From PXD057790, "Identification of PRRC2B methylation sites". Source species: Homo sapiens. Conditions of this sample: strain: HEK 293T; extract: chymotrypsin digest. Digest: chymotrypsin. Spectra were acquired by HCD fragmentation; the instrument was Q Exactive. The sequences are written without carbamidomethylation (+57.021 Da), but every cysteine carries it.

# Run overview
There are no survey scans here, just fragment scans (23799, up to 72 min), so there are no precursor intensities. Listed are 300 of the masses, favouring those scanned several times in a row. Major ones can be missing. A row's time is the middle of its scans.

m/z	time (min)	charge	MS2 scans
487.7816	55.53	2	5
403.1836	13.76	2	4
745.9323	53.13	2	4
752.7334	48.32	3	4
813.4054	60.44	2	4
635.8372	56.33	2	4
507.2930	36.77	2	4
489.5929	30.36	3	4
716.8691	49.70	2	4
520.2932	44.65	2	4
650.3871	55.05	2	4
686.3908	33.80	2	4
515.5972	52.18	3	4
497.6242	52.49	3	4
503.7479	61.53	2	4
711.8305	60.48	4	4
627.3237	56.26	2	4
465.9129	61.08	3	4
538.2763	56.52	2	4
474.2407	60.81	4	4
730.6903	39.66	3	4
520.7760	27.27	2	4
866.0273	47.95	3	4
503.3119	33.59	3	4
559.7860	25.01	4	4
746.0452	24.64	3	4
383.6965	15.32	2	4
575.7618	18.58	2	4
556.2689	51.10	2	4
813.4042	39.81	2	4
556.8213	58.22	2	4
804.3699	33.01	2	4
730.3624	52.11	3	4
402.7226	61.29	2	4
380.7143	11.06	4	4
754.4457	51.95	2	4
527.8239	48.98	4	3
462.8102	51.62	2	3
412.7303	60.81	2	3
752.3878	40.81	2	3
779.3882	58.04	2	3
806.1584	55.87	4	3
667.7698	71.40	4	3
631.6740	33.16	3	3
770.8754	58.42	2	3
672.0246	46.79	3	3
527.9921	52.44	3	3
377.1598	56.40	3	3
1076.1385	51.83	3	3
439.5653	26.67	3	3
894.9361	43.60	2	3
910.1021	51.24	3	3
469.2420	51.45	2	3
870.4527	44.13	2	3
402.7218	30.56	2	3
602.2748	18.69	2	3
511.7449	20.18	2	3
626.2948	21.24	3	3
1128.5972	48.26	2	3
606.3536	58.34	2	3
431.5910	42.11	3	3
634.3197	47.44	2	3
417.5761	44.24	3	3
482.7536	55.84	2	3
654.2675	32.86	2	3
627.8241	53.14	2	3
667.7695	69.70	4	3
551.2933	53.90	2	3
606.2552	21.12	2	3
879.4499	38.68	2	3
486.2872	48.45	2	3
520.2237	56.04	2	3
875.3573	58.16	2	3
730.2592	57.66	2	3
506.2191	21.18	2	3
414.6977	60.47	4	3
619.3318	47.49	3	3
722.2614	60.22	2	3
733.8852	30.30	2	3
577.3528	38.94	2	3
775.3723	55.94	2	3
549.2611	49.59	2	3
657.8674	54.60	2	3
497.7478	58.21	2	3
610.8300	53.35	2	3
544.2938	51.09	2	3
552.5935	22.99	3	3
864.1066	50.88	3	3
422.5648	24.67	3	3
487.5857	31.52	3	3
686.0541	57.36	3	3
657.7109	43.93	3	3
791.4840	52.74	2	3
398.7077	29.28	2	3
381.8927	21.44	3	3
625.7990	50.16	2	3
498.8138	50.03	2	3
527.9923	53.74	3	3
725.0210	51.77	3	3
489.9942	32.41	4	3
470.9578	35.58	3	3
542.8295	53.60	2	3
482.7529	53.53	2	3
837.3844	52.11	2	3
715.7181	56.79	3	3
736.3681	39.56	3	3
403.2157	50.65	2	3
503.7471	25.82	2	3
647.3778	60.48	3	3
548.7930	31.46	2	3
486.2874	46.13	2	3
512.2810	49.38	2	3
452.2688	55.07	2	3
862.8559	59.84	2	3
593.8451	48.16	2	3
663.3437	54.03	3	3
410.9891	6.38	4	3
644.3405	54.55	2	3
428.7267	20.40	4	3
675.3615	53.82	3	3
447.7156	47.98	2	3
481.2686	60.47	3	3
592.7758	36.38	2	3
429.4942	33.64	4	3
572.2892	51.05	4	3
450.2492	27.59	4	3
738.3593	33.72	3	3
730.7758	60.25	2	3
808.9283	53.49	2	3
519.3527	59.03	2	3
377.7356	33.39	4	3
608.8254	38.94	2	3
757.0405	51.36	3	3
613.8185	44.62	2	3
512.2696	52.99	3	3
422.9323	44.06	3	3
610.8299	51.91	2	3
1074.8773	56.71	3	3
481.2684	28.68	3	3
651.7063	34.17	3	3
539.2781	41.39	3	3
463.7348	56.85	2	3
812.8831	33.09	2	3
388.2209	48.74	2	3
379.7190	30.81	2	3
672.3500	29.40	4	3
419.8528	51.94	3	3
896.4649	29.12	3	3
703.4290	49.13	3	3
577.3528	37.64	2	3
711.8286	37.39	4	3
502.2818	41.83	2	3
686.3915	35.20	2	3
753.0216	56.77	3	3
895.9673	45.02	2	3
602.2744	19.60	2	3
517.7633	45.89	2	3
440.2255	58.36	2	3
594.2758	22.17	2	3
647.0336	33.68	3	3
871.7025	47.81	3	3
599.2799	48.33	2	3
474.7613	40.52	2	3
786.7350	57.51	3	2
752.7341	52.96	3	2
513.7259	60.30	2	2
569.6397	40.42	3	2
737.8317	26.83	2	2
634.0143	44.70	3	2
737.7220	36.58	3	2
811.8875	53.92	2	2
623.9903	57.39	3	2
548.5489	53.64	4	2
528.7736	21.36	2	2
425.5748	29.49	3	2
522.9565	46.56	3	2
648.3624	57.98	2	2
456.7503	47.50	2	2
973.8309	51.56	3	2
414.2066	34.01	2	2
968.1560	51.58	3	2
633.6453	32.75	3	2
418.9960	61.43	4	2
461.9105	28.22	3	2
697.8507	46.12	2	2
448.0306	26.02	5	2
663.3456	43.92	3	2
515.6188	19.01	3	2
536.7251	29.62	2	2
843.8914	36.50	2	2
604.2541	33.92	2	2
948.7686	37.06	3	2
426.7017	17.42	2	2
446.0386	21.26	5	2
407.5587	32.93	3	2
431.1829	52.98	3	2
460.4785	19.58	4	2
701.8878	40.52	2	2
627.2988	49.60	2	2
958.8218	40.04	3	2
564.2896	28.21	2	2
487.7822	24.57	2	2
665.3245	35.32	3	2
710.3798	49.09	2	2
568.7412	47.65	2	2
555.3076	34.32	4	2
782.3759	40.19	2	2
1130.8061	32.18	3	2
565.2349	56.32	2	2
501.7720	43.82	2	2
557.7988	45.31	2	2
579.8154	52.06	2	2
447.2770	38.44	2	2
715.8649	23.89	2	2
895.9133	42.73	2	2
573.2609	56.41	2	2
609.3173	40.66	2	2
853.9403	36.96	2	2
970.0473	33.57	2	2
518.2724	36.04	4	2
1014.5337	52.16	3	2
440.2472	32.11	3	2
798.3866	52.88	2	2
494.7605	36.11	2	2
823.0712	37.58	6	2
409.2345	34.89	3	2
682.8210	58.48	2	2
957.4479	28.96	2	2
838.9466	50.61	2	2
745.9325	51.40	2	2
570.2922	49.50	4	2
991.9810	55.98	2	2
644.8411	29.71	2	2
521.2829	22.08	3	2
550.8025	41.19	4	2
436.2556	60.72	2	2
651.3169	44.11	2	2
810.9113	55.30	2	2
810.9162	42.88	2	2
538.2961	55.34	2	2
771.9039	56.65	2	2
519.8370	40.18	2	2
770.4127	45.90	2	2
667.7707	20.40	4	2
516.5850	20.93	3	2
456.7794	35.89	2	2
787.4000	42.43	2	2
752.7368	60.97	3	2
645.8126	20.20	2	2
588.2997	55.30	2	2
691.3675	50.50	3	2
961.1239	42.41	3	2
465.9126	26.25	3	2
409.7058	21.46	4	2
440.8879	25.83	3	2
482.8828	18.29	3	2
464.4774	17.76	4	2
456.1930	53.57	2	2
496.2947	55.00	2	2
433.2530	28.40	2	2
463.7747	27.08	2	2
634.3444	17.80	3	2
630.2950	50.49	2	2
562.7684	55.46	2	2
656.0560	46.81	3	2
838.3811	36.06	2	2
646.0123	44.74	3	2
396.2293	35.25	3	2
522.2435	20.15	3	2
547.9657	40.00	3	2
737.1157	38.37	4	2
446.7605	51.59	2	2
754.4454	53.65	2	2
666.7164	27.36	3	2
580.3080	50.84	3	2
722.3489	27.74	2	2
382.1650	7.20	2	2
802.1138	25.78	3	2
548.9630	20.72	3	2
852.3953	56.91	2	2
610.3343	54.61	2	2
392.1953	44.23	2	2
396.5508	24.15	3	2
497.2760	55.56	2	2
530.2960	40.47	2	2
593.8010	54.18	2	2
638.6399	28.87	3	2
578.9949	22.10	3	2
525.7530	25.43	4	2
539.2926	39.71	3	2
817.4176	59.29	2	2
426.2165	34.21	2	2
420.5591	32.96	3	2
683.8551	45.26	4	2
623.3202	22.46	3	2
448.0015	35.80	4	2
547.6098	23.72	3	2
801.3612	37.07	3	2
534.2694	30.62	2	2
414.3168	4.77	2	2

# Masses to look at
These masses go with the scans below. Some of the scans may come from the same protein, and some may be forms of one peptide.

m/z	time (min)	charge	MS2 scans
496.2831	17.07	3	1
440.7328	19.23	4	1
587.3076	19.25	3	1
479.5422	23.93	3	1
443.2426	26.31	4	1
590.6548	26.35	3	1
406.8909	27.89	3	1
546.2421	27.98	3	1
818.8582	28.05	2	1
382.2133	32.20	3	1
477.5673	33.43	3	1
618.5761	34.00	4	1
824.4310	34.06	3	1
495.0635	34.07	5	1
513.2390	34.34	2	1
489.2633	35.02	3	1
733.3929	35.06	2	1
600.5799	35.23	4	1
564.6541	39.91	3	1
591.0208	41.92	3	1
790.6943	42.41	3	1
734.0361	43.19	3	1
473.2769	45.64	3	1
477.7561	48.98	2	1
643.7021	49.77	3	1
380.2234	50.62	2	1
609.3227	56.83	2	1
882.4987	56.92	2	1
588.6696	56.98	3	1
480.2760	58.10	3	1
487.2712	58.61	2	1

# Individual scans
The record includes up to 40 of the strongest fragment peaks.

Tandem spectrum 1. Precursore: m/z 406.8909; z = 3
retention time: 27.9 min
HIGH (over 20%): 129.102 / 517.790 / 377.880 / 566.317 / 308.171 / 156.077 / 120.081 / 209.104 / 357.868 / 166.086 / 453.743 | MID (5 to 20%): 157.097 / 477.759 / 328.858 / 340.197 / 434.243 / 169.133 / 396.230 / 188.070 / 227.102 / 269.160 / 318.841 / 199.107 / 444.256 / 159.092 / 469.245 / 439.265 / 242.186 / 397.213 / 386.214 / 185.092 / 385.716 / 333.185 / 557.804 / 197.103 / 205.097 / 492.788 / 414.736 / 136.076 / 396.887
Top hit: SPKDRVRDVF (prob. 0.99)
From: Inosine-5'-monophosphate dehydrogenase 2 (IMPDH2, P12268)
Fragment matches:
Imm-F	120.081
b3 2+	157.097
y1	166.086
b2	185.092
y9 3+	377.880
y6 2+	396.230
y7 2+	453.743
b8-NH3 2+	469.245
b8 2+	477.759
y8 2+	517.790
y9-NH3 2+	557.804
y9 2+	566.317

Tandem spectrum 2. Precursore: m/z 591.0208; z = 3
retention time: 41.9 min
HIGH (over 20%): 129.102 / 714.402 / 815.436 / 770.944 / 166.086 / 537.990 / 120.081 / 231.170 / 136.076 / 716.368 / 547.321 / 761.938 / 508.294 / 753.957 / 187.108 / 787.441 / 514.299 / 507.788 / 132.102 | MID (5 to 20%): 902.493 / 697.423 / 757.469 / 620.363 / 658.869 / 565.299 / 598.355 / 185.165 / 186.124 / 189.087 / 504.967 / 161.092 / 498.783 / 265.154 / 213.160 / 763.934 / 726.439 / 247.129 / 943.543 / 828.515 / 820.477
Top hit: STGGRVSAVKADLGKIVL (prob. 0.99)
From: Eukaryotic translation initiation factor 2 subunit 3 (EIF2S3, P41091) (or a close relative)
Fragment matches:
y1	132.102
a2	161.092
internal GK	186.124
internal VS	187.108
b2	189.087
y2-H2O	213.160
y2	231.170
b11-H2O 2+	498.783
b11 2+	507.788
b11 2+ isotope	508.294
b12 2+	565.299
b15 2+	714.402
b8	716.368
b16-H2O 2+	761.938
b16 2+	770.944
a9	787.441
b9	815.436
b17 2+	820.477
y8	828.515

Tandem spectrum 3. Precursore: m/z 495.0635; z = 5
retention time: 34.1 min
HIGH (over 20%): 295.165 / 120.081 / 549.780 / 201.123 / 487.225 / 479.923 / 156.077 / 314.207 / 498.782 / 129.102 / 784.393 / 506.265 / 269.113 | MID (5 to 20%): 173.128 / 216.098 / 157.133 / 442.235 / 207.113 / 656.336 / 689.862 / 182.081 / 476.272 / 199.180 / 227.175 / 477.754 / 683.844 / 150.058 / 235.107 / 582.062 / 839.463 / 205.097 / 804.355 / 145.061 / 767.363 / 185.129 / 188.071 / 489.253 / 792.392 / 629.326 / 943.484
Top hit: FSEADKIKVAQGVSGAVQDKGSIH (prob. 0.90)
From: Inosine-5'-monophosphate dehydrogenase 2 (IMPDH2, P12268)
Fragment matches:
Imm-F	120.081
internal SG	145.061
y1	156.077
internal SI-CO	173.128
internal SI	201.123
y4 2+	207.113
internal SGA	216.098
b2	235.107
y8 2+	442.235
y9 2+	477.754
y10 2+	506.265
y11 2+	549.780
b12-NH3 2+	629.326
y6	656.336
y7-NH3	767.363
y7	784.393

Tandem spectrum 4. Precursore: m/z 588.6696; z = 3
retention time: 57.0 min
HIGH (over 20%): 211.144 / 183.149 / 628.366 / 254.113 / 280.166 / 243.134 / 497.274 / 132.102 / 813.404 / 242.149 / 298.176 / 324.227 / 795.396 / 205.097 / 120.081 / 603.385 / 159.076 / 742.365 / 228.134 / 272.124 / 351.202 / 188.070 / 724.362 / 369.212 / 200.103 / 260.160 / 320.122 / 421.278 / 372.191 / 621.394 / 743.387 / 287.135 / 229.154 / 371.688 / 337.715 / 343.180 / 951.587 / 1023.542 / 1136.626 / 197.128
Top hit: VQGTVAEGAPIIPISAQL (prob. 0.90)
From: Eukaryotic translation initiation factor 2 subunit 3 (EIF2S3, P41091) (or a close relative)
Fragment matches:
y1	132.102
b2	228.134
y2-H2O	242.149
y2-NH3	243.134
y2	260.160
internal PIS-H2O	280.166
internal QGT	287.135
internal PIS	298.176
internal PII	324.227
internal PISA	369.212
internal PIIP	421.278
internal PISAQ	497.274
internal PIIPIS	621.394
y6	628.366
b8-H2O	724.362
b9-H2O	795.396
b9	813.404
y9	951.587
b11	1023.542
b12	1136.626

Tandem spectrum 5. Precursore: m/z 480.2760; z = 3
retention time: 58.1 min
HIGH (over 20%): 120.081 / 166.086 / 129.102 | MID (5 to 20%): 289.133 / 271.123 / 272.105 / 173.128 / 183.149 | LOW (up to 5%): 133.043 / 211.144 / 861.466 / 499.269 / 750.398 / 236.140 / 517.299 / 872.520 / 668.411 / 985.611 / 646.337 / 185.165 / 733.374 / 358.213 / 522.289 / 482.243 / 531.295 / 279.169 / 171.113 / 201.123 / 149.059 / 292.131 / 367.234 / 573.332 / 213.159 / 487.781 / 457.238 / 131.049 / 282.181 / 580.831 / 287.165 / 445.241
Top hit: CKPIFSKIVSLF (prob. 0.98)
From: Eukaryotic translation initiation factor 2 subunit 3 (EIF2S3, P41091)
Fragment matches:
Imm-F	120.081
a1	133.043
y1	166.086
internal SL-CO	173.128
internal PI-CO	183.149
internal IV-CO	185.165
internal SL	201.123
internal PI	211.144
internal IV	213.159
b2-H2O	271.123
b2-NH3	272.105
y2	279.169
b2	289.133
internal PIF	358.213
b4-NH3	482.243
b8 2+	487.781
b4	499.269
b10 2+	580.831
b5	646.337
b6	733.374
b7	861.466

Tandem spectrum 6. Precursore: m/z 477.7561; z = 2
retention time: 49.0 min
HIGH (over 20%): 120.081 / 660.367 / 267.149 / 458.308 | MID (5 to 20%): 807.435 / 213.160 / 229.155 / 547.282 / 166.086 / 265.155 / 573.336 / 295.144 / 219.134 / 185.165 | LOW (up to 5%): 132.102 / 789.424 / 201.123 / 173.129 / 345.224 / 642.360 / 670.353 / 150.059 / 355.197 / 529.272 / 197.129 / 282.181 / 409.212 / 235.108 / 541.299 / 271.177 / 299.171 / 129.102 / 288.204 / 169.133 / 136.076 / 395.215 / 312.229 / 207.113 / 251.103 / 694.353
Top hit: FFSDGIRL (prob. 0.99)
From: Inosine-5'-monophosphate dehydrogenase 2 (IMPDH2, P12268)
Fragment matches:
Imm-F	120.081
y1	132.102
internal FS-CO	207.113
internal FS	235.108
a2	267.149
y2-NH3	271.177
y2	288.204
b2	295.144
y7-H2O 2+	395.215
y4	458.308
y5	573.336
y6-H2O	642.360
y6	660.367
y7-H2O	789.424
y7	807.435

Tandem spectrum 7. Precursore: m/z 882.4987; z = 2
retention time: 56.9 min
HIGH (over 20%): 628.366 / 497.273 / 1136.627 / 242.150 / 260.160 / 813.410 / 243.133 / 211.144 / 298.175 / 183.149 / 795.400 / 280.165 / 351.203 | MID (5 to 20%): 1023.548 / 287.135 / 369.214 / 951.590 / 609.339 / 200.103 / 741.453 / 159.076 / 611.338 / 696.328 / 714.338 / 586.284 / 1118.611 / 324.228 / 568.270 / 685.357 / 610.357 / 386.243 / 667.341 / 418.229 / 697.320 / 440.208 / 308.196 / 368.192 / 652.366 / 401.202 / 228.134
The same neutral mass as scan 4, at another charge and at about the same time. Recurring here: scan 4's b2, b9, b11, b12, y2, y6 and y9.
Top hit: VQGTVAEGAPIIPISAQL (prob. 0.90)
From: Eukaryotic translation initiation factor 2 subunit 3 (EIF2S3, P41091) (or a close relative)
Fragment matches:
internal GT	159.076
internal PI-CO	183.149
internal AQ	200.103
internal PI	211.144
b2	228.134
y2-H2O	242.150
y2-NH3	243.133
y2	260.160
internal PIS-H2O	280.165
internal QGT	287.135
internal PIS	298.175
internal PII	324.228
b4-H2O	368.192
internal PISA	369.214
y4-NH3	401.202
y4	418.229
internal PISAQ	497.273
y6-H2O	610.357
y6-NH3	611.338
y6	628.366
b7-H2O	667.341
b7	685.357
y7	741.453
b9-H2O	795.400
b9	813.410
y9	951.590
b11	1023.548
b12-H2O	1118.611
b12	1136.627

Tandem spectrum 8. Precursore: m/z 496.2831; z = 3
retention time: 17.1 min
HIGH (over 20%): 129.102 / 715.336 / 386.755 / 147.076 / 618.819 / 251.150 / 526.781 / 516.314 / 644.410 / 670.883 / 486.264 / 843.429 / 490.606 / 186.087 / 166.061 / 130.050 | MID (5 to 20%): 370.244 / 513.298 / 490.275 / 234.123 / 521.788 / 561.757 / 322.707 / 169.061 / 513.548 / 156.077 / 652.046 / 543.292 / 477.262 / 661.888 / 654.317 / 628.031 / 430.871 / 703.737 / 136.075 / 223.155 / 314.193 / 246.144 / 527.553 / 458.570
Top hit: GVRTEGDKKAAKVQ (prob. 0.99)
From: Eukaryotic translation initiation factor 2 subunit 3 (EIF2S3, P41091) (or a close relative)
Fragment matches:
a2	129.102
y1-NH3	130.050
y1	147.076
y2	246.144
y6-NH3 2+	314.193
y6 2+	322.707
internal AAKV	370.244
y7 2+	386.755
b9-H2O 2+	477.262
b9 2+	486.264
p-H2O 3+	490.275
p-NH3 3+	490.606
y5	516.314
b10 2+	521.788
b5	543.292
y6	644.410
b13-H2O 2+	661.888
b13 2+	670.883
b7	715.336
b8	843.429

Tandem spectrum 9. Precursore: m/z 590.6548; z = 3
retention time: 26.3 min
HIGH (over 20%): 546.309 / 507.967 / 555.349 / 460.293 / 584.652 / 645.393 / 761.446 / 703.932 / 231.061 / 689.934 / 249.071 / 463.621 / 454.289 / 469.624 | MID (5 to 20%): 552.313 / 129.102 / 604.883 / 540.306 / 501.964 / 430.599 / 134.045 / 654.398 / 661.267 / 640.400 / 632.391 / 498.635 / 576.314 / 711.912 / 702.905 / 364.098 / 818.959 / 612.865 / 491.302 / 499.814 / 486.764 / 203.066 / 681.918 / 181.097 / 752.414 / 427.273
Top hit: GQIRRGVTIKPTVDDD (prob. 0.90)
From: Eukaryotic translation initiation factor 2 subunit 3 (EIF2S3, P41091) (or a close relative)
Fragment matches:
y1	134.045
y2-H2O	231.061
y2	249.071
y3	364.098
b9 2+	491.302
b10 2+	555.349
p-H2O 3+	584.652
b12-H2O 2+	645.393
b12 2+	654.398
y6	661.267
b13 2+	703.932
b14 2+	761.446
b15 2+	818.959

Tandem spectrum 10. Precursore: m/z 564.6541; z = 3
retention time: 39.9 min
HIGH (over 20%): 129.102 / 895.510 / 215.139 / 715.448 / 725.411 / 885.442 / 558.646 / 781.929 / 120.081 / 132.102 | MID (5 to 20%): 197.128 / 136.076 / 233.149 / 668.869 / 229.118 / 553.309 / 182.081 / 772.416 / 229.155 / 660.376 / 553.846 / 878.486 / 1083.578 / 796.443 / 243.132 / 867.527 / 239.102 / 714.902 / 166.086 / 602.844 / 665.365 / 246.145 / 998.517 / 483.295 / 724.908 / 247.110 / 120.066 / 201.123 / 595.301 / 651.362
Top hit: KNELERNITIKLGY isolated at M+1 (prob. 0.90)
From: Eukaryotic translation initiation factor 2 subunit 3 (EIF2S3, P41091) (or a close relative)
Fragment matches:
Imm-Y	136.076
y1	182.081
y2	239.102
p-NH3 3+	558.646
y12 2+	724.908
y12 2+ isotope	725.411
y13 2+	781.929

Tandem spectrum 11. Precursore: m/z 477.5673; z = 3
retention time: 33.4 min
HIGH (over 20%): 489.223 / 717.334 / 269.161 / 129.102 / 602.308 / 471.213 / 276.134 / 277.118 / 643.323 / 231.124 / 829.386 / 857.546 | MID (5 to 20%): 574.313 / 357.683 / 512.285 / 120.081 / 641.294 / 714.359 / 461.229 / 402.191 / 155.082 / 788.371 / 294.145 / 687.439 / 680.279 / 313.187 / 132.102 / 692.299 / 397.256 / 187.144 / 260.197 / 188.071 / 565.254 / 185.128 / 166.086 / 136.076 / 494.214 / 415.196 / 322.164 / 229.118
Top hit: RGMGSLDAMDKHL (prob. 0.99)
From: Inosine-5'-monophosphate dehydrogenase 2 (IMPDH2, P12268)
Fragment matches:
y1	132.102
internal LD	229.118
y2	269.161
y5 2+	322.164
y6 2+	357.683
y3	397.256
b4	402.191
y7 2+	415.196
a5	461.229
b5-H2O	471.213
b5	489.223
y4	512.285
a6	574.313
b6	602.308
b12-H2O 2+	641.294
y5	643.323
y6	714.359
b7	717.334
b8	788.371
y7	829.386

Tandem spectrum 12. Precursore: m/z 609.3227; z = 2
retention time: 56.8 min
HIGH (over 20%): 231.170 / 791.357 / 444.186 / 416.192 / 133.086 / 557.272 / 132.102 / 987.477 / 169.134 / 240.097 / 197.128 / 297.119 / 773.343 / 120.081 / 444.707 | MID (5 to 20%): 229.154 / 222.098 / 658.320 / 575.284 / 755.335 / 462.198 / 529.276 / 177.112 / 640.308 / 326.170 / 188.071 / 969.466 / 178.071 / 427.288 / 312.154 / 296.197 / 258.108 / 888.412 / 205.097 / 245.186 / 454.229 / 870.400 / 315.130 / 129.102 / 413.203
Top hit: EQGFITDPVVL (prob. 0.99)
From: Inosine-5'-monophosphate dehydrogenase 2 (IMPDH2, P12268) (or a close relative)
Fragment matches:
Imm-F	120.081
y1	132.102
internal PV-CO	169.134
internal PV	197.128
internal GF	205.097
y2	231.170
b2-H2O	240.097
b2	258.108
internal PVV	296.197
b3-H2O	297.119
internal DPV	312.154
b3	315.130
internal TDPV	413.203
y4	427.288
b4-H2O	444.186
b4	462.198
b5-H2O	557.272
b5	575.284
b6-H2O	658.320
b7-H2O	773.343
b7	791.357
b8-H2O	870.400
b8	888.412
b9-H2O	969.466
b9	987.477

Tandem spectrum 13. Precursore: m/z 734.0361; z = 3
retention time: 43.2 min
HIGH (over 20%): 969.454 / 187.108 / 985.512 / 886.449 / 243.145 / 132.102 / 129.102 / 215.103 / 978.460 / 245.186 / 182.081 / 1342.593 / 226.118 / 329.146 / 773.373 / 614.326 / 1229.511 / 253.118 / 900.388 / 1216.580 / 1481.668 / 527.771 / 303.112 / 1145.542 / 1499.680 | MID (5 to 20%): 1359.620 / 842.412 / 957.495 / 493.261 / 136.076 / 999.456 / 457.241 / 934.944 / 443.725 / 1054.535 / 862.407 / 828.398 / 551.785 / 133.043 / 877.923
Top hit: DVNKPGCEVDDLKGGVAGGSIL (prob. 0.99)
From: Eukaryotic translation initiation factor 2 subunit 3 (EIF2S3, P41091) (or a close relative)
Fragment matches:
y1	132.102
Imm-C(cam)	133.043
a2	187.108
b2	215.103
internal NK	243.145
y2	245.186
b3	329.146
b4	457.241
b16 2+	842.412
b17 2+	877.923
b8	900.388
b19 2+	934.944
b20-H2O 2+	969.454
b20 2+	978.460
b9	999.456
b11	1229.511
b12	1342.593

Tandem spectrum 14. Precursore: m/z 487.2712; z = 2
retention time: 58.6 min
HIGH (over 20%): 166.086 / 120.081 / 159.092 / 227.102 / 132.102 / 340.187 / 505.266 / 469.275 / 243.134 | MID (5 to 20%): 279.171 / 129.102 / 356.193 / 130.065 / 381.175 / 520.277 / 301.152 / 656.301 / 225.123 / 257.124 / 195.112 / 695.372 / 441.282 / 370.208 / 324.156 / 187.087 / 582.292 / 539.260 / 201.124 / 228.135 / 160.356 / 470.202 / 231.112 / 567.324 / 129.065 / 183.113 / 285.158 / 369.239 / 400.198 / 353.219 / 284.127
Top hit: GAVGALPEIF (prob. 0.99)
From: Eukaryotic translation initiation factor 2 subunit 3 (EIF2S3, P41091) (or a close relative)
Fragment matches:
Imm-F	120.081
b2	129.065
y1	166.086
b3	228.135
y2	279.171
b4	285.158
internal LPE	340.187
b5	356.193
a6	441.282
b6	469.275
y4	505.266
b8	695.372

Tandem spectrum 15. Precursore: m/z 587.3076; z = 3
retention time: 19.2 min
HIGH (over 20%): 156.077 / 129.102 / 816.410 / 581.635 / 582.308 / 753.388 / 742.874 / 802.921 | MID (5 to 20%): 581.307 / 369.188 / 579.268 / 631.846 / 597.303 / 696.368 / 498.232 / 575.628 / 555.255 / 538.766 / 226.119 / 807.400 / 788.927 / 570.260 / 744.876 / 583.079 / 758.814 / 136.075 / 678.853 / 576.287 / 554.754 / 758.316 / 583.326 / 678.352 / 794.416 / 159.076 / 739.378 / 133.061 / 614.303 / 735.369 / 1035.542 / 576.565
Top hit: KFEKRTSSAQVEGGVH (prob. 0.99)
From: Inosine-5'-monophosphate dehydrogenase 2 (IMPDH2, P12268)
Fragment matches:
y1	156.077
internal SA	159.076
y4	369.188
y5	498.232
p-H2O 3+	581.307
p-NH3 3+	581.635
b10 2+	582.308
y6	597.303
y12 2+	614.303
b11 2+	631.846
y13 2+	678.352
y13 2+ isotope	678.853
b12 2+	696.368
y14 2+	742.874
b14-NH3 2+	744.876
b14 2+	753.388
b15-NH3 2+	794.416
b15 2+	802.921
y15-H2O 2+	807.400
y15 2+	816.410

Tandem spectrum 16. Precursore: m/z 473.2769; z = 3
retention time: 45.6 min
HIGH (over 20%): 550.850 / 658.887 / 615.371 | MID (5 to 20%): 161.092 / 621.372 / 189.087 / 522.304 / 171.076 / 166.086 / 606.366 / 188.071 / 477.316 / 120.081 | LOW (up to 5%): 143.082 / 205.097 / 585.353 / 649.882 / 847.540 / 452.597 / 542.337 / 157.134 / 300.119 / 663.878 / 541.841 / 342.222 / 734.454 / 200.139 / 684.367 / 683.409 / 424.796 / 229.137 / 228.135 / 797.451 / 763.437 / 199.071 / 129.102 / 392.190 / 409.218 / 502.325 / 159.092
Top hit: TSEPRLIVIRSF (prob. 0.99)
From: Eukaryotic translation initiation factor 2 subunit 3 (EIF2S3, P41091) (or a close relative)
Fragment matches:
Imm-F	120.081
a2	161.092
y1	166.086
b2-H2O	171.076
b2	189.087
b3-H2O	300.119
y3-NH3	392.190
y3	409.218
y8 2+	502.325
y4	522.304
y9-H2O 2+	541.841
y9-NH3 2+	542.337
y9 2+	550.850
y10-H2O 2+	606.366
y10 2+	615.371
y5	621.372
y11-H2O 2+	649.882
y11 2+	658.887
b6	684.367
y6	734.454
b7	797.451
y7	847.540

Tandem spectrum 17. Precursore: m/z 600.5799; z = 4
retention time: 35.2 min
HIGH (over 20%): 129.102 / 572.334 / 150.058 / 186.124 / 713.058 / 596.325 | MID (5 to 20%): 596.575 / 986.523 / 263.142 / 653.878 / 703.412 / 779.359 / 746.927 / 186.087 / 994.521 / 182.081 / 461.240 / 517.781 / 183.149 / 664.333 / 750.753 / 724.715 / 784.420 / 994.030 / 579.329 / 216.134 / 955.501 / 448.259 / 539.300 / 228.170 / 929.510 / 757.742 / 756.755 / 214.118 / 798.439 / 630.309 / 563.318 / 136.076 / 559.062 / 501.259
Top hit: KVGQEIEVRPGIVSKDSEGKLM (prob. 0.99)
From: Eukaryotic translation initiation factor 2 subunit 3 (EIF2S3, P41091)
Fragment matches:
y1	150.058
internal GQ	186.087
internal GK	186.124
internal SK	216.134
b2	228.170
y2	263.142
y4	448.259
y15 3+	539.300
b16 3+	579.329
p-NH3 4+	596.325
p-NH3 4+ isotope	596.575
b12 2+	653.878
y6	664.333
b13 2+	703.412
b20 3+	713.058
y20 3+	724.715
b14 2+	746.927
b21 3+	750.753
y21 3+	757.742
y7	779.359
b7	784.420
y17 2+	929.510
y18 2+	994.030

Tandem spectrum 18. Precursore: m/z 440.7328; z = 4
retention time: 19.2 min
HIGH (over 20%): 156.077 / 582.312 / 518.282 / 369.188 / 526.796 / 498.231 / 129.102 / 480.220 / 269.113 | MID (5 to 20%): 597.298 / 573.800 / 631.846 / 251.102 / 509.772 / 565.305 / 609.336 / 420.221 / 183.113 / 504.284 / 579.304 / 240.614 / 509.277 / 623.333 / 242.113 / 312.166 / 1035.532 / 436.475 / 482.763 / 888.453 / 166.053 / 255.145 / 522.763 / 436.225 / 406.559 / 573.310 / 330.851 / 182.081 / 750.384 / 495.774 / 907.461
The same neutral mass as scan 15, in a different charge state and at about the same time. Shared peaks include scan 15's b10 2+, b11 2+, y1, y4, y5 and y6.
Top hit: KFEKRTSSAQVEGGVH (prob. 0.99)
From: Inosine-5'-monophosphate dehydrogenase 2 (IMPDH2, P12268)
Fragment matches:
y1	156.077
y5-H2O 2+	240.614
y2	255.145
y3	312.166
y4	369.188
p-H2O 4+	436.225
p-NH3 4+	436.475
y5-H2O	480.220
b8 2+	482.763
y5	498.231
b9-H2O 2+	509.277
b9-NH3 2+	509.772
b9 2+	518.282
b10-H2O 2+	573.310
b10-NH3 2+	573.800
b10 2+	582.312
y6	597.298
b11-NH3 2+	623.333
b11 2+	631.846

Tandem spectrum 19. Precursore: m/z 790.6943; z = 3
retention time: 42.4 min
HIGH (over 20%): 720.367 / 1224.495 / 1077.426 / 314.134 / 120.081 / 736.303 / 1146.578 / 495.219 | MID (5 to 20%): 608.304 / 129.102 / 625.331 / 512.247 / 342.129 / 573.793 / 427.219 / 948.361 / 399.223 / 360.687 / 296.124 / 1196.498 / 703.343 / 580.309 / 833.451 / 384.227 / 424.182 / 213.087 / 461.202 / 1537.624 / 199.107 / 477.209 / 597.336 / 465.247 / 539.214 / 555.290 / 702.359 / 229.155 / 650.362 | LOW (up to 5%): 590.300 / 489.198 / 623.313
Top hit: RSCGSSTPDEFPTDIPGTKGNF (prob. 0.90)
From: Eukaryotic translation initiation factor 2 subunit 3 (EIF2S3, P41091)
Fragment matches:
Imm-F	120.081
internal TP	199.107
internal PD	213.087
internal TPD-H2O	296.124
internal TPD	314.134
internal PDE	342.129
y7 2+	360.687
internal PGTK	384.227
internal PTDI	427.219
internal FPTD	461.202
y4	465.247
internal PDEF	489.198
b10 2+	539.214
internal PGTKGN	555.290
y11 2+	573.793
y6	623.313
y7-H2O	702.359
y7-NH3	703.343
y7	720.367
b7	736.303
y8	833.451
b10	1077.426
y11	1146.578
a11	1196.498
b11	1224.495
b14	1537.624

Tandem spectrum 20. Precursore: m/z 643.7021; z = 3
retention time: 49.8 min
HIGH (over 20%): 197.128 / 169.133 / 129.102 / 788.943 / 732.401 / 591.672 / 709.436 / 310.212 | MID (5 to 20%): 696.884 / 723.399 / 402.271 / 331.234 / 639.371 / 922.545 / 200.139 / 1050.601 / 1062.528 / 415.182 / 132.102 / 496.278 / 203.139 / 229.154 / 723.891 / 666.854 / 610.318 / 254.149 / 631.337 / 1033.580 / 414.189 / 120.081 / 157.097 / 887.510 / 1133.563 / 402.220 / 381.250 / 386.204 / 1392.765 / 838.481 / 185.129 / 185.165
Top hit: GVPVIADGGIQNVGHIAKAL (prob. 0.99)
From: Inosine-5'-monophosphate dehydrogenase 2 (IMPDH2, P12268)
Fragment matches:
a2	129.102
y1	132.102
b2	157.097
internal VP-CO	169.133
y2-H2O	185.129
internal VP	197.128
internal AK	200.139
y2	203.139
b3	254.149
internal PVI	310.212
y3	331.234
internal PVIA	381.250
y4	402.271
internal PVIAD	496.278
y18 3+	591.672
y13 2+	639.371
y14 2+	696.884
y7	709.436
y15-H2O 2+	723.399
y15-NH3 2+	723.891
y15 2+	732.401
y16 2+	788.943
y17 2+	838.481
y9	922.545
y10-NH3	1033.580
y10	1050.601
y14	1392.765

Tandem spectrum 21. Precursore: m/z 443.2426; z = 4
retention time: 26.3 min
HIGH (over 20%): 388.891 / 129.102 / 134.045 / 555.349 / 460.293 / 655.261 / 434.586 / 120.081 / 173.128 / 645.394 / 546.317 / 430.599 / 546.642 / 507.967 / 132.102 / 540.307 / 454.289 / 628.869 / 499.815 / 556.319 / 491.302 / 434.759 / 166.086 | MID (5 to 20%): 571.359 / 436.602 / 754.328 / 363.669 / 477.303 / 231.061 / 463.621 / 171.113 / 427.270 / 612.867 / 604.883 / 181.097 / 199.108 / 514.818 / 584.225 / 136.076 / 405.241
Same neutral mass as scan 9, in a different charge state and at about the same time. The peaks in common include that scan's b9 2+, b10 2+ and y1.
Top hit: GQIRRGVTIKPTVDDD (prob. 0.90)
From: Eukaryotic translation initiation factor 2 subunit 3 (EIF2S3, P41091) (or a close relative)
Fragment matches:
y1	134.045
y2-H2O	231.061
b8 2+	434.759
b12 3+	436.602
b9 2+	491.302
b14 3+	507.967
b10 2+	555.349
b12-H2O 2+	645.394

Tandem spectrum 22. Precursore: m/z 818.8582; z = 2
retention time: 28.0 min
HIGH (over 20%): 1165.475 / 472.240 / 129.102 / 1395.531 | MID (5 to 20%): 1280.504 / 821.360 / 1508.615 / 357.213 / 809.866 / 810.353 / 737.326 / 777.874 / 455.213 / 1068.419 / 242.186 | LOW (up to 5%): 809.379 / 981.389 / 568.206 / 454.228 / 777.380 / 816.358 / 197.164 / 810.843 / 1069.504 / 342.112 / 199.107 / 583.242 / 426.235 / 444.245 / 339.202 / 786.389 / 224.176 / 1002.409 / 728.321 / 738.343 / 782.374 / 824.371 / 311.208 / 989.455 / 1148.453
Top hit: KLDDPSCPRPECY (prob. 0.99)
From: Eukaryotic translation initiation factor 2 subunit 3 (EIF2S3, P41091)
Fragment matches:
b2-H2O	224.176
b2	242.186
b3-H2O	339.202
y2	342.112
b3	357.213
a4	444.245
b4-H2O	454.228
b4-NH3	455.213
b4	472.240
y4	568.206
y9 2+	583.242
b12 2+	728.321
b7	816.358
y6	821.360
y7	981.389
y8	1068.419
b9	1069.504
y9-NH3	1148.453
y9	1165.475
y10	1280.504
y11	1395.531
y12	1508.615

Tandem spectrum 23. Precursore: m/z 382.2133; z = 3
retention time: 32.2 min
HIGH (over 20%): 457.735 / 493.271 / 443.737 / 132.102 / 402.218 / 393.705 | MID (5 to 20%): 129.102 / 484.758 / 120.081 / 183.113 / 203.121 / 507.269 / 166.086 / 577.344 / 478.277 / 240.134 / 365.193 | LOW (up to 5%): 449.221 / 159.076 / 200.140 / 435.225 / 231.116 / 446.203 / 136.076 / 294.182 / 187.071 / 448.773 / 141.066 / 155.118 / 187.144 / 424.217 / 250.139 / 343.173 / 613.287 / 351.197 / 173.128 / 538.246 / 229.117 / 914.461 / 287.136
Top hit: RADRMVGQVL (prob. 0.99)
From: Eukaryotic translation initiation factor 2 subunit 3 (EIF2S3, P41091)
Fragment matches:
y1	132.102
b4 2+	250.139
b3	343.173
b6 2+	365.193
b7 2+	393.705
b8-NH3 2+	449.221
b8 2+	457.735
b9 2+	507.269
b5-NH3	613.287
b8	914.461

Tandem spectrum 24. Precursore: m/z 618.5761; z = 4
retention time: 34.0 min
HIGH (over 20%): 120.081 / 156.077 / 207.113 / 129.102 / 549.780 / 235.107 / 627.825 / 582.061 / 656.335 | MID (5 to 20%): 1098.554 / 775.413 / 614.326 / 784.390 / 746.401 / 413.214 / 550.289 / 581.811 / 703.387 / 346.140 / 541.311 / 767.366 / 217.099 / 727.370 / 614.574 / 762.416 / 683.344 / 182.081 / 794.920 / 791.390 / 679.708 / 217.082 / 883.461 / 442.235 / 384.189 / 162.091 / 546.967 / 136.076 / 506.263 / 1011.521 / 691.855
Same neutral mass as scan 3, at another charge and at about the same time. The peaks in common include scan 3's b2, y1, y4 2+, y6, y7, y8 2+, y10 2+ and y11 2+.
Top hit: FSEADKIKVAQGVSGAVQDKGSIH (prob. 0.99)
From: Inosine-5'-monophosphate dehydrogenase 2 (IMPDH2, P12268)
Fragment matches:
Imm-F	120.081
y1	156.077
y4 2+	207.113
internal SE	217.082
b2-H2O	217.099
b2	235.107
b3-H2O	346.140
y7-NH3 2+	384.189
y4	413.214
y8 2+	442.235
y10 2+	506.263
y5	541.311
y11 2+	549.780
y23 4+	581.811
y23 4+ isotope	582.061
p-NH3 4+	614.326
p-NH3 4+ isotope	614.574
y13 2+	627.825
y6	656.335
y20 3+	679.708
y14-NH3 2+	683.344
y14 2+	691.855
y21 3+	703.387
y15 2+	727.370
y22 3+	746.401
y7-NH3	767.366
y23 3+	775.413
y7	784.390
b7	791.390
b16 2+	794.920
y8	883.461
y10	1011.521
y11	1098.554

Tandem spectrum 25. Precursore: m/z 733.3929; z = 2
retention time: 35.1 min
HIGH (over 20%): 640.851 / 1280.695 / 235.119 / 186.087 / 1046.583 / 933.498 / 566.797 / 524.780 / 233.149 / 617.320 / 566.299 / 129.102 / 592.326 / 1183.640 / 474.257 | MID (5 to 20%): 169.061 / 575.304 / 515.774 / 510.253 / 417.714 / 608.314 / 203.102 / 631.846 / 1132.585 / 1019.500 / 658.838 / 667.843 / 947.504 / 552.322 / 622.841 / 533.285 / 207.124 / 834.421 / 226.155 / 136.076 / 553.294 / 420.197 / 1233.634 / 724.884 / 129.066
Top hit: GQPHLSRQDLTTL (prob. 0.99)
From: Eukaryotic translation initiation factor 2 subunit 3 (EIF2S3, P41091) (or a close relative)
Fragment matches:
b2-NH3	169.061
b2	186.087
internal TT	203.102
internal PH-CO	207.124
y2	233.149
internal PH	235.119
b4	420.197
b9 2+	510.253
b5	533.285
b10 2+	566.797
y10 2+	592.326
b11-H2O 2+	608.314
b11 2+	617.320
y11-H2O 2+	631.846
y11 2+	640.851
b12-H2O 2+	658.838
b12 2+	667.843
p-NH3 2+	724.884
y8	933.498
b9	1019.500
y9	1046.583
b10	1132.585
y10	1183.640
b11	1233.634
y11	1280.695

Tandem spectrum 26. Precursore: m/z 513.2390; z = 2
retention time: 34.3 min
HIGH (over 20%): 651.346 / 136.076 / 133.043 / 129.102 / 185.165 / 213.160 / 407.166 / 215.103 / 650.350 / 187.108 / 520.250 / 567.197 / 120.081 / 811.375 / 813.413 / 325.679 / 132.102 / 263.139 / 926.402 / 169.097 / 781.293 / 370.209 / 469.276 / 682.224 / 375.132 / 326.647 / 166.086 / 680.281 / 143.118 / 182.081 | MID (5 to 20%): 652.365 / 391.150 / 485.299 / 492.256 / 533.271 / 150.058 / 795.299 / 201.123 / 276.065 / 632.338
Top hit: VDCPGHDIL (prob. 0.95)
From: Eukaryotic translation initiation factor 2 subunit 3 (EIF2S3, P41091) (or a close relative)
Fragment matches:
y1	132.102
Imm-C(cam)	133.043
a2	187.108
b2	215.103
b3	375.132
b7 2+	391.150
internal PGHD	407.166
internal PGHDI	520.250
y6	651.346
b7	781.293
y7	811.375
y8	926.402

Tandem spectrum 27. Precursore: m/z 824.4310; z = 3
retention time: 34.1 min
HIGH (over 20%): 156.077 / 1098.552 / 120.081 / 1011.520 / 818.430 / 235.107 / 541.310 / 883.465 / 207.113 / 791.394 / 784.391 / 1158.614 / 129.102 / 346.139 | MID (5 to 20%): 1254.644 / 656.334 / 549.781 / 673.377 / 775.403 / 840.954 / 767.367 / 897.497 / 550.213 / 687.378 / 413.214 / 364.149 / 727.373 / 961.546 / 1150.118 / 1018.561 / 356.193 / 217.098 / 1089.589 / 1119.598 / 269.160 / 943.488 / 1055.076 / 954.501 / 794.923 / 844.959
The same neutral mass as scan 24, in a different charge state and at about the same time. Shared peaks include that scan's y5, y6, y7, y8, y10, y11, y11 2+ and y15 2+.
Top hit: FSEADKIKVAQGVSGAVQDKGSIH (prob. 0.99)
From: Inosine-5'-monophosphate dehydrogenase 2 (IMPDH2, P12268)
Fragment matches:
Imm-F	120.081
y1	156.077
y4 2+	207.113
b2-H2O	217.098
b2	235.107
y2	269.160
b3-H2O	346.139
y3	356.193
b3	364.149
y4	413.214
y5	541.310
y11 2+	549.781
b5	550.213
y6	656.334
b13 2+	687.378
y15 2+	727.373
y7-NH3	767.367
y7	784.391
b7	791.394
b16 2+	794.923
p-H2O 3+	818.430
y17 2+	840.954
y8	883.465
y18 2+	897.497
y9	954.501
y19 2+	961.546
y10	1011.520
b9	1018.561
b10	1089.589
y11	1098.552
b23 2+	1158.614
y13	1254.644

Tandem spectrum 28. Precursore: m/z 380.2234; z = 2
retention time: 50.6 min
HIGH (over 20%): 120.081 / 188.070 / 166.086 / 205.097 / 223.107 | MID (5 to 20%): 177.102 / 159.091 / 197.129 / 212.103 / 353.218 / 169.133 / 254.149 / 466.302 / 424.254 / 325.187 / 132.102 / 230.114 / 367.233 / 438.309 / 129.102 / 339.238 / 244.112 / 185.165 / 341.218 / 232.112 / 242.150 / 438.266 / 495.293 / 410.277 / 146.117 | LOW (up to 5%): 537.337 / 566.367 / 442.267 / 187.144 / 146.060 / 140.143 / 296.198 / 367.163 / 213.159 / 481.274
Top hit: VPVGIAGF (prob. 0.99)
From: HIG1 domain family member 1A, mitochondrial (HIGD1A, Q9Y241)
Fragment matches:
Imm-F	120.081
y1	166.086
a2	169.133
b2	197.129
y2-H2O	205.097
y2	223.107
internal GIA	242.150
internal PVG	254.149
b3	296.198
internal VGIA	341.218
b4	353.218
internal PVGI	367.233
a5	438.309
b5	466.302
internal PVGIAG	495.293
b6	537.337

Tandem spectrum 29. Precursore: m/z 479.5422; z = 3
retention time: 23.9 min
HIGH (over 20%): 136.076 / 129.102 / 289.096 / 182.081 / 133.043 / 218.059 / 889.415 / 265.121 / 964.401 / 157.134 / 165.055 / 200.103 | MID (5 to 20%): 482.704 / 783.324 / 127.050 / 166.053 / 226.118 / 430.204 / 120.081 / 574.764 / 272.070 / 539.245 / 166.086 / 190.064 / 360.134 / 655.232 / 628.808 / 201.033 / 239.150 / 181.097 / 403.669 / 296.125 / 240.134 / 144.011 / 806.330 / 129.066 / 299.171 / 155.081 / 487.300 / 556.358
Top hit: CGAAIGTHEDDKY (prob. 0.99)
From: Inosine-5'-monophosphate dehydrogenase 2 (IMPDH2, P12268)
Fragment matches:
internal GA	129.066
a1	133.043
Imm-Y	136.076
y1	182.081
a2	190.064
internal GAA	200.103
b2	218.059
b3	289.096
b4	360.134
y6 2+	403.669
y8 2+	482.704
y9 2+	539.245
y10 2+	574.764
y6	806.330
y8	964.401

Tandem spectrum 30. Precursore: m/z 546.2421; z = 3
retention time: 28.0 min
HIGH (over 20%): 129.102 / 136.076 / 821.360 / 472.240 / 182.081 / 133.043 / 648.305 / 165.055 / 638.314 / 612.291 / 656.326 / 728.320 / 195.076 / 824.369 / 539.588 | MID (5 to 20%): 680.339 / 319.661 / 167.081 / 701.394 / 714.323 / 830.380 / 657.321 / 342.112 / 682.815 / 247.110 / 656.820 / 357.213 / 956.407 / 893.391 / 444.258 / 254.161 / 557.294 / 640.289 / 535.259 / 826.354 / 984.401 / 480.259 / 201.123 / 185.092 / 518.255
The same neutral mass as scan 22, in a different charge state and at about the same time. The peaks in common include scan 22's b3, b4, b12 2+, y2 and y6.
Top hit: KLDDPSCPRPECY (prob. 0.99)
From: Eukaryotic translation initiation factor 2 subunit 3 (EIF2S3, P41091)
Fragment matches:
Imm-C(cam)	133.043
Imm-Y	136.076
internal PS-H2O	167.081
y1	182.081
internal PS	185.092
internal PR	254.161
b6-H2O 2+	319.661
y2	342.112
b3	357.213
b4	472.240
internal PRPE	480.259
b9 2+	535.259
b6-H2O	638.314
internal PRPEC	640.289
b11 2+	648.305
b6	656.326
b12 2+	728.320
y6	821.360

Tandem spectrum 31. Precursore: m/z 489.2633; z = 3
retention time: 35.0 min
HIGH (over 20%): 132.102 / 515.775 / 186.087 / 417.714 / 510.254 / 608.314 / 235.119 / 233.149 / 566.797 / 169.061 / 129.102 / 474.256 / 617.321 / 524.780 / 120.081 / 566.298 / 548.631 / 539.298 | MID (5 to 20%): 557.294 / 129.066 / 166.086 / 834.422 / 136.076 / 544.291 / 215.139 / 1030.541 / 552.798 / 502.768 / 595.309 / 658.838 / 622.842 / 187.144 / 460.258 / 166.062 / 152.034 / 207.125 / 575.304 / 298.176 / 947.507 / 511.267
Same neutral mass as scan 25, at another charge and at about the same time. Shared peaks include that scan's b2, b9 2+, b10 2+, b11 2+ and y2.
Top hit: GQPHLSRQDLTTL (prob. 0.90)
From: Eukaryotic translation initiation factor 2 subunit 3 (EIF2S3, P41091) (or a close relative)
Fragment matches:
y1	132.102
b2-NH3	169.061
b2	186.087
internal PH-CO	207.125
y2-H2O	215.139
y2	233.149
internal PH	235.119
b9 2+	510.254
b10 2+	566.797
b11-H2O 2+	608.314
b11 2+	617.321
b12-H2O 2+	658.838

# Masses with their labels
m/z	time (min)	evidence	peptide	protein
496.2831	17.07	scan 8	GVRTEGDKKAAKVQ	EIF2S3 (or a close relative)
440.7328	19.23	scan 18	KFEKRTSSAQVEGGVH	IMPDH2
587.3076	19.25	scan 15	KFEKRTSSAQVEGGVH	IMPDH2
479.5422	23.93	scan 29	CGAAIGTHEDDKY	IMPDH2
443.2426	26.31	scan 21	GQIRRGVTIKPTVDDD	EIF2S3 (or a close relative)
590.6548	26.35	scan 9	GQIRRGVTIKPTVDDD	EIF2S3 (or a close relative)
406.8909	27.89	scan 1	SPKDRVRDVF	IMPDH2
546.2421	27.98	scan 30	KLDDPSCPRPECY	EIF2S3
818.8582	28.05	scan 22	KLDDPSCPRPECY	EIF2S3
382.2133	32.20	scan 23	RADRMVGQVL	EIF2S3
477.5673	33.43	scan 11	RGMGSLDAMDKHL	IMPDH2
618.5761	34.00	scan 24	FSEADKIKVAQGVSGAVQDKGSIH	IMPDH2
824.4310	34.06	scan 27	FSEADKIKVAQGVSGAVQDKGSIH	IMPDH2
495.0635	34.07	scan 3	FSEADKIKVAQGVSGAVQDKGSIH	IMPDH2
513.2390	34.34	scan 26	VDCPGHDIL	EIF2S3 (or a close relative)
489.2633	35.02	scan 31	GQPHLSRQDLTTL	EIF2S3 (or a close relative)
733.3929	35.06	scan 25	GQPHLSRQDLTTL	EIF2S3 (or a close relative)
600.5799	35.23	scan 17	KVGQEIEVRPGIVSKDSEGKLM	EIF2S3
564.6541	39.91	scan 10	KNELERNITIKLGY isolated at M+1	EIF2S3 (or a close relative)
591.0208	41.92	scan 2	STGGRVSAVKADLGKIVL	EIF2S3 (or a close relative)
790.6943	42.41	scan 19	RSCGSSTPDEFPTDIPGTKGNF	EIF2S3
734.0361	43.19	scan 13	DVNKPGCEVDDLKGGVAGGSIL	EIF2S3 (or a close relative)
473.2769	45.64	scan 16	TSEPRLIVIRSF	EIF2S3 (or a close relative)
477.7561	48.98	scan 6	FFSDGIRL	IMPDH2
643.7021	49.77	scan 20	GVPVIADGGIQNVGHIAKAL	IMPDH2
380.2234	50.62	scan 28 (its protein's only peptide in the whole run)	VPVGIAGF	HIGD1A (rests on one peptide)
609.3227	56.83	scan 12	EQGFITDPVVL	IMPDH2 (or a close relative)
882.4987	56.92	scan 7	VQGTVAEGAPIIPISAQL	EIF2S3 (or a close relative)
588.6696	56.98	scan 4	VQGTVAEGAPIIPISAQL	EIF2S3 (or a close relative)
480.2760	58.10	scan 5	CKPIFSKIVSLF	EIF2S3
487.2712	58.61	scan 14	GAVGALPEIF	EIF2S3 (or a close relative)

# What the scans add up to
- Scans 1, 3, 6, 11, 12, 15, 18, 20, 24, 27 and 29: 8 peptides of Inosine-5'-monophosphate dehydrogenase 2 (IMPDH2, P12268). These scans cover residues 111-131, 246-258, 358-377, 401-408, 412-424, 431-454 and 489-504 of its 514 residues. 1 of the peptides could also come from a close relative.
- Scans 2, 4, 5, 7, 8, 9, 10, 13, 14, 16, 17, 19, 21, 22, 23, 25, 26, 30 and 31: 15 peptides of Eukaryotic translation initiation factor 2 subunit 3 (EIF2S3, P41091). These scans cover residues 11-23, 70-83, 90-124, 133-141, 211-228, 251-284, 289-322, 349-368, 383-396, 412-429 and 457-472 of its 472 residues. 10 of the peptides could also come from a close relative.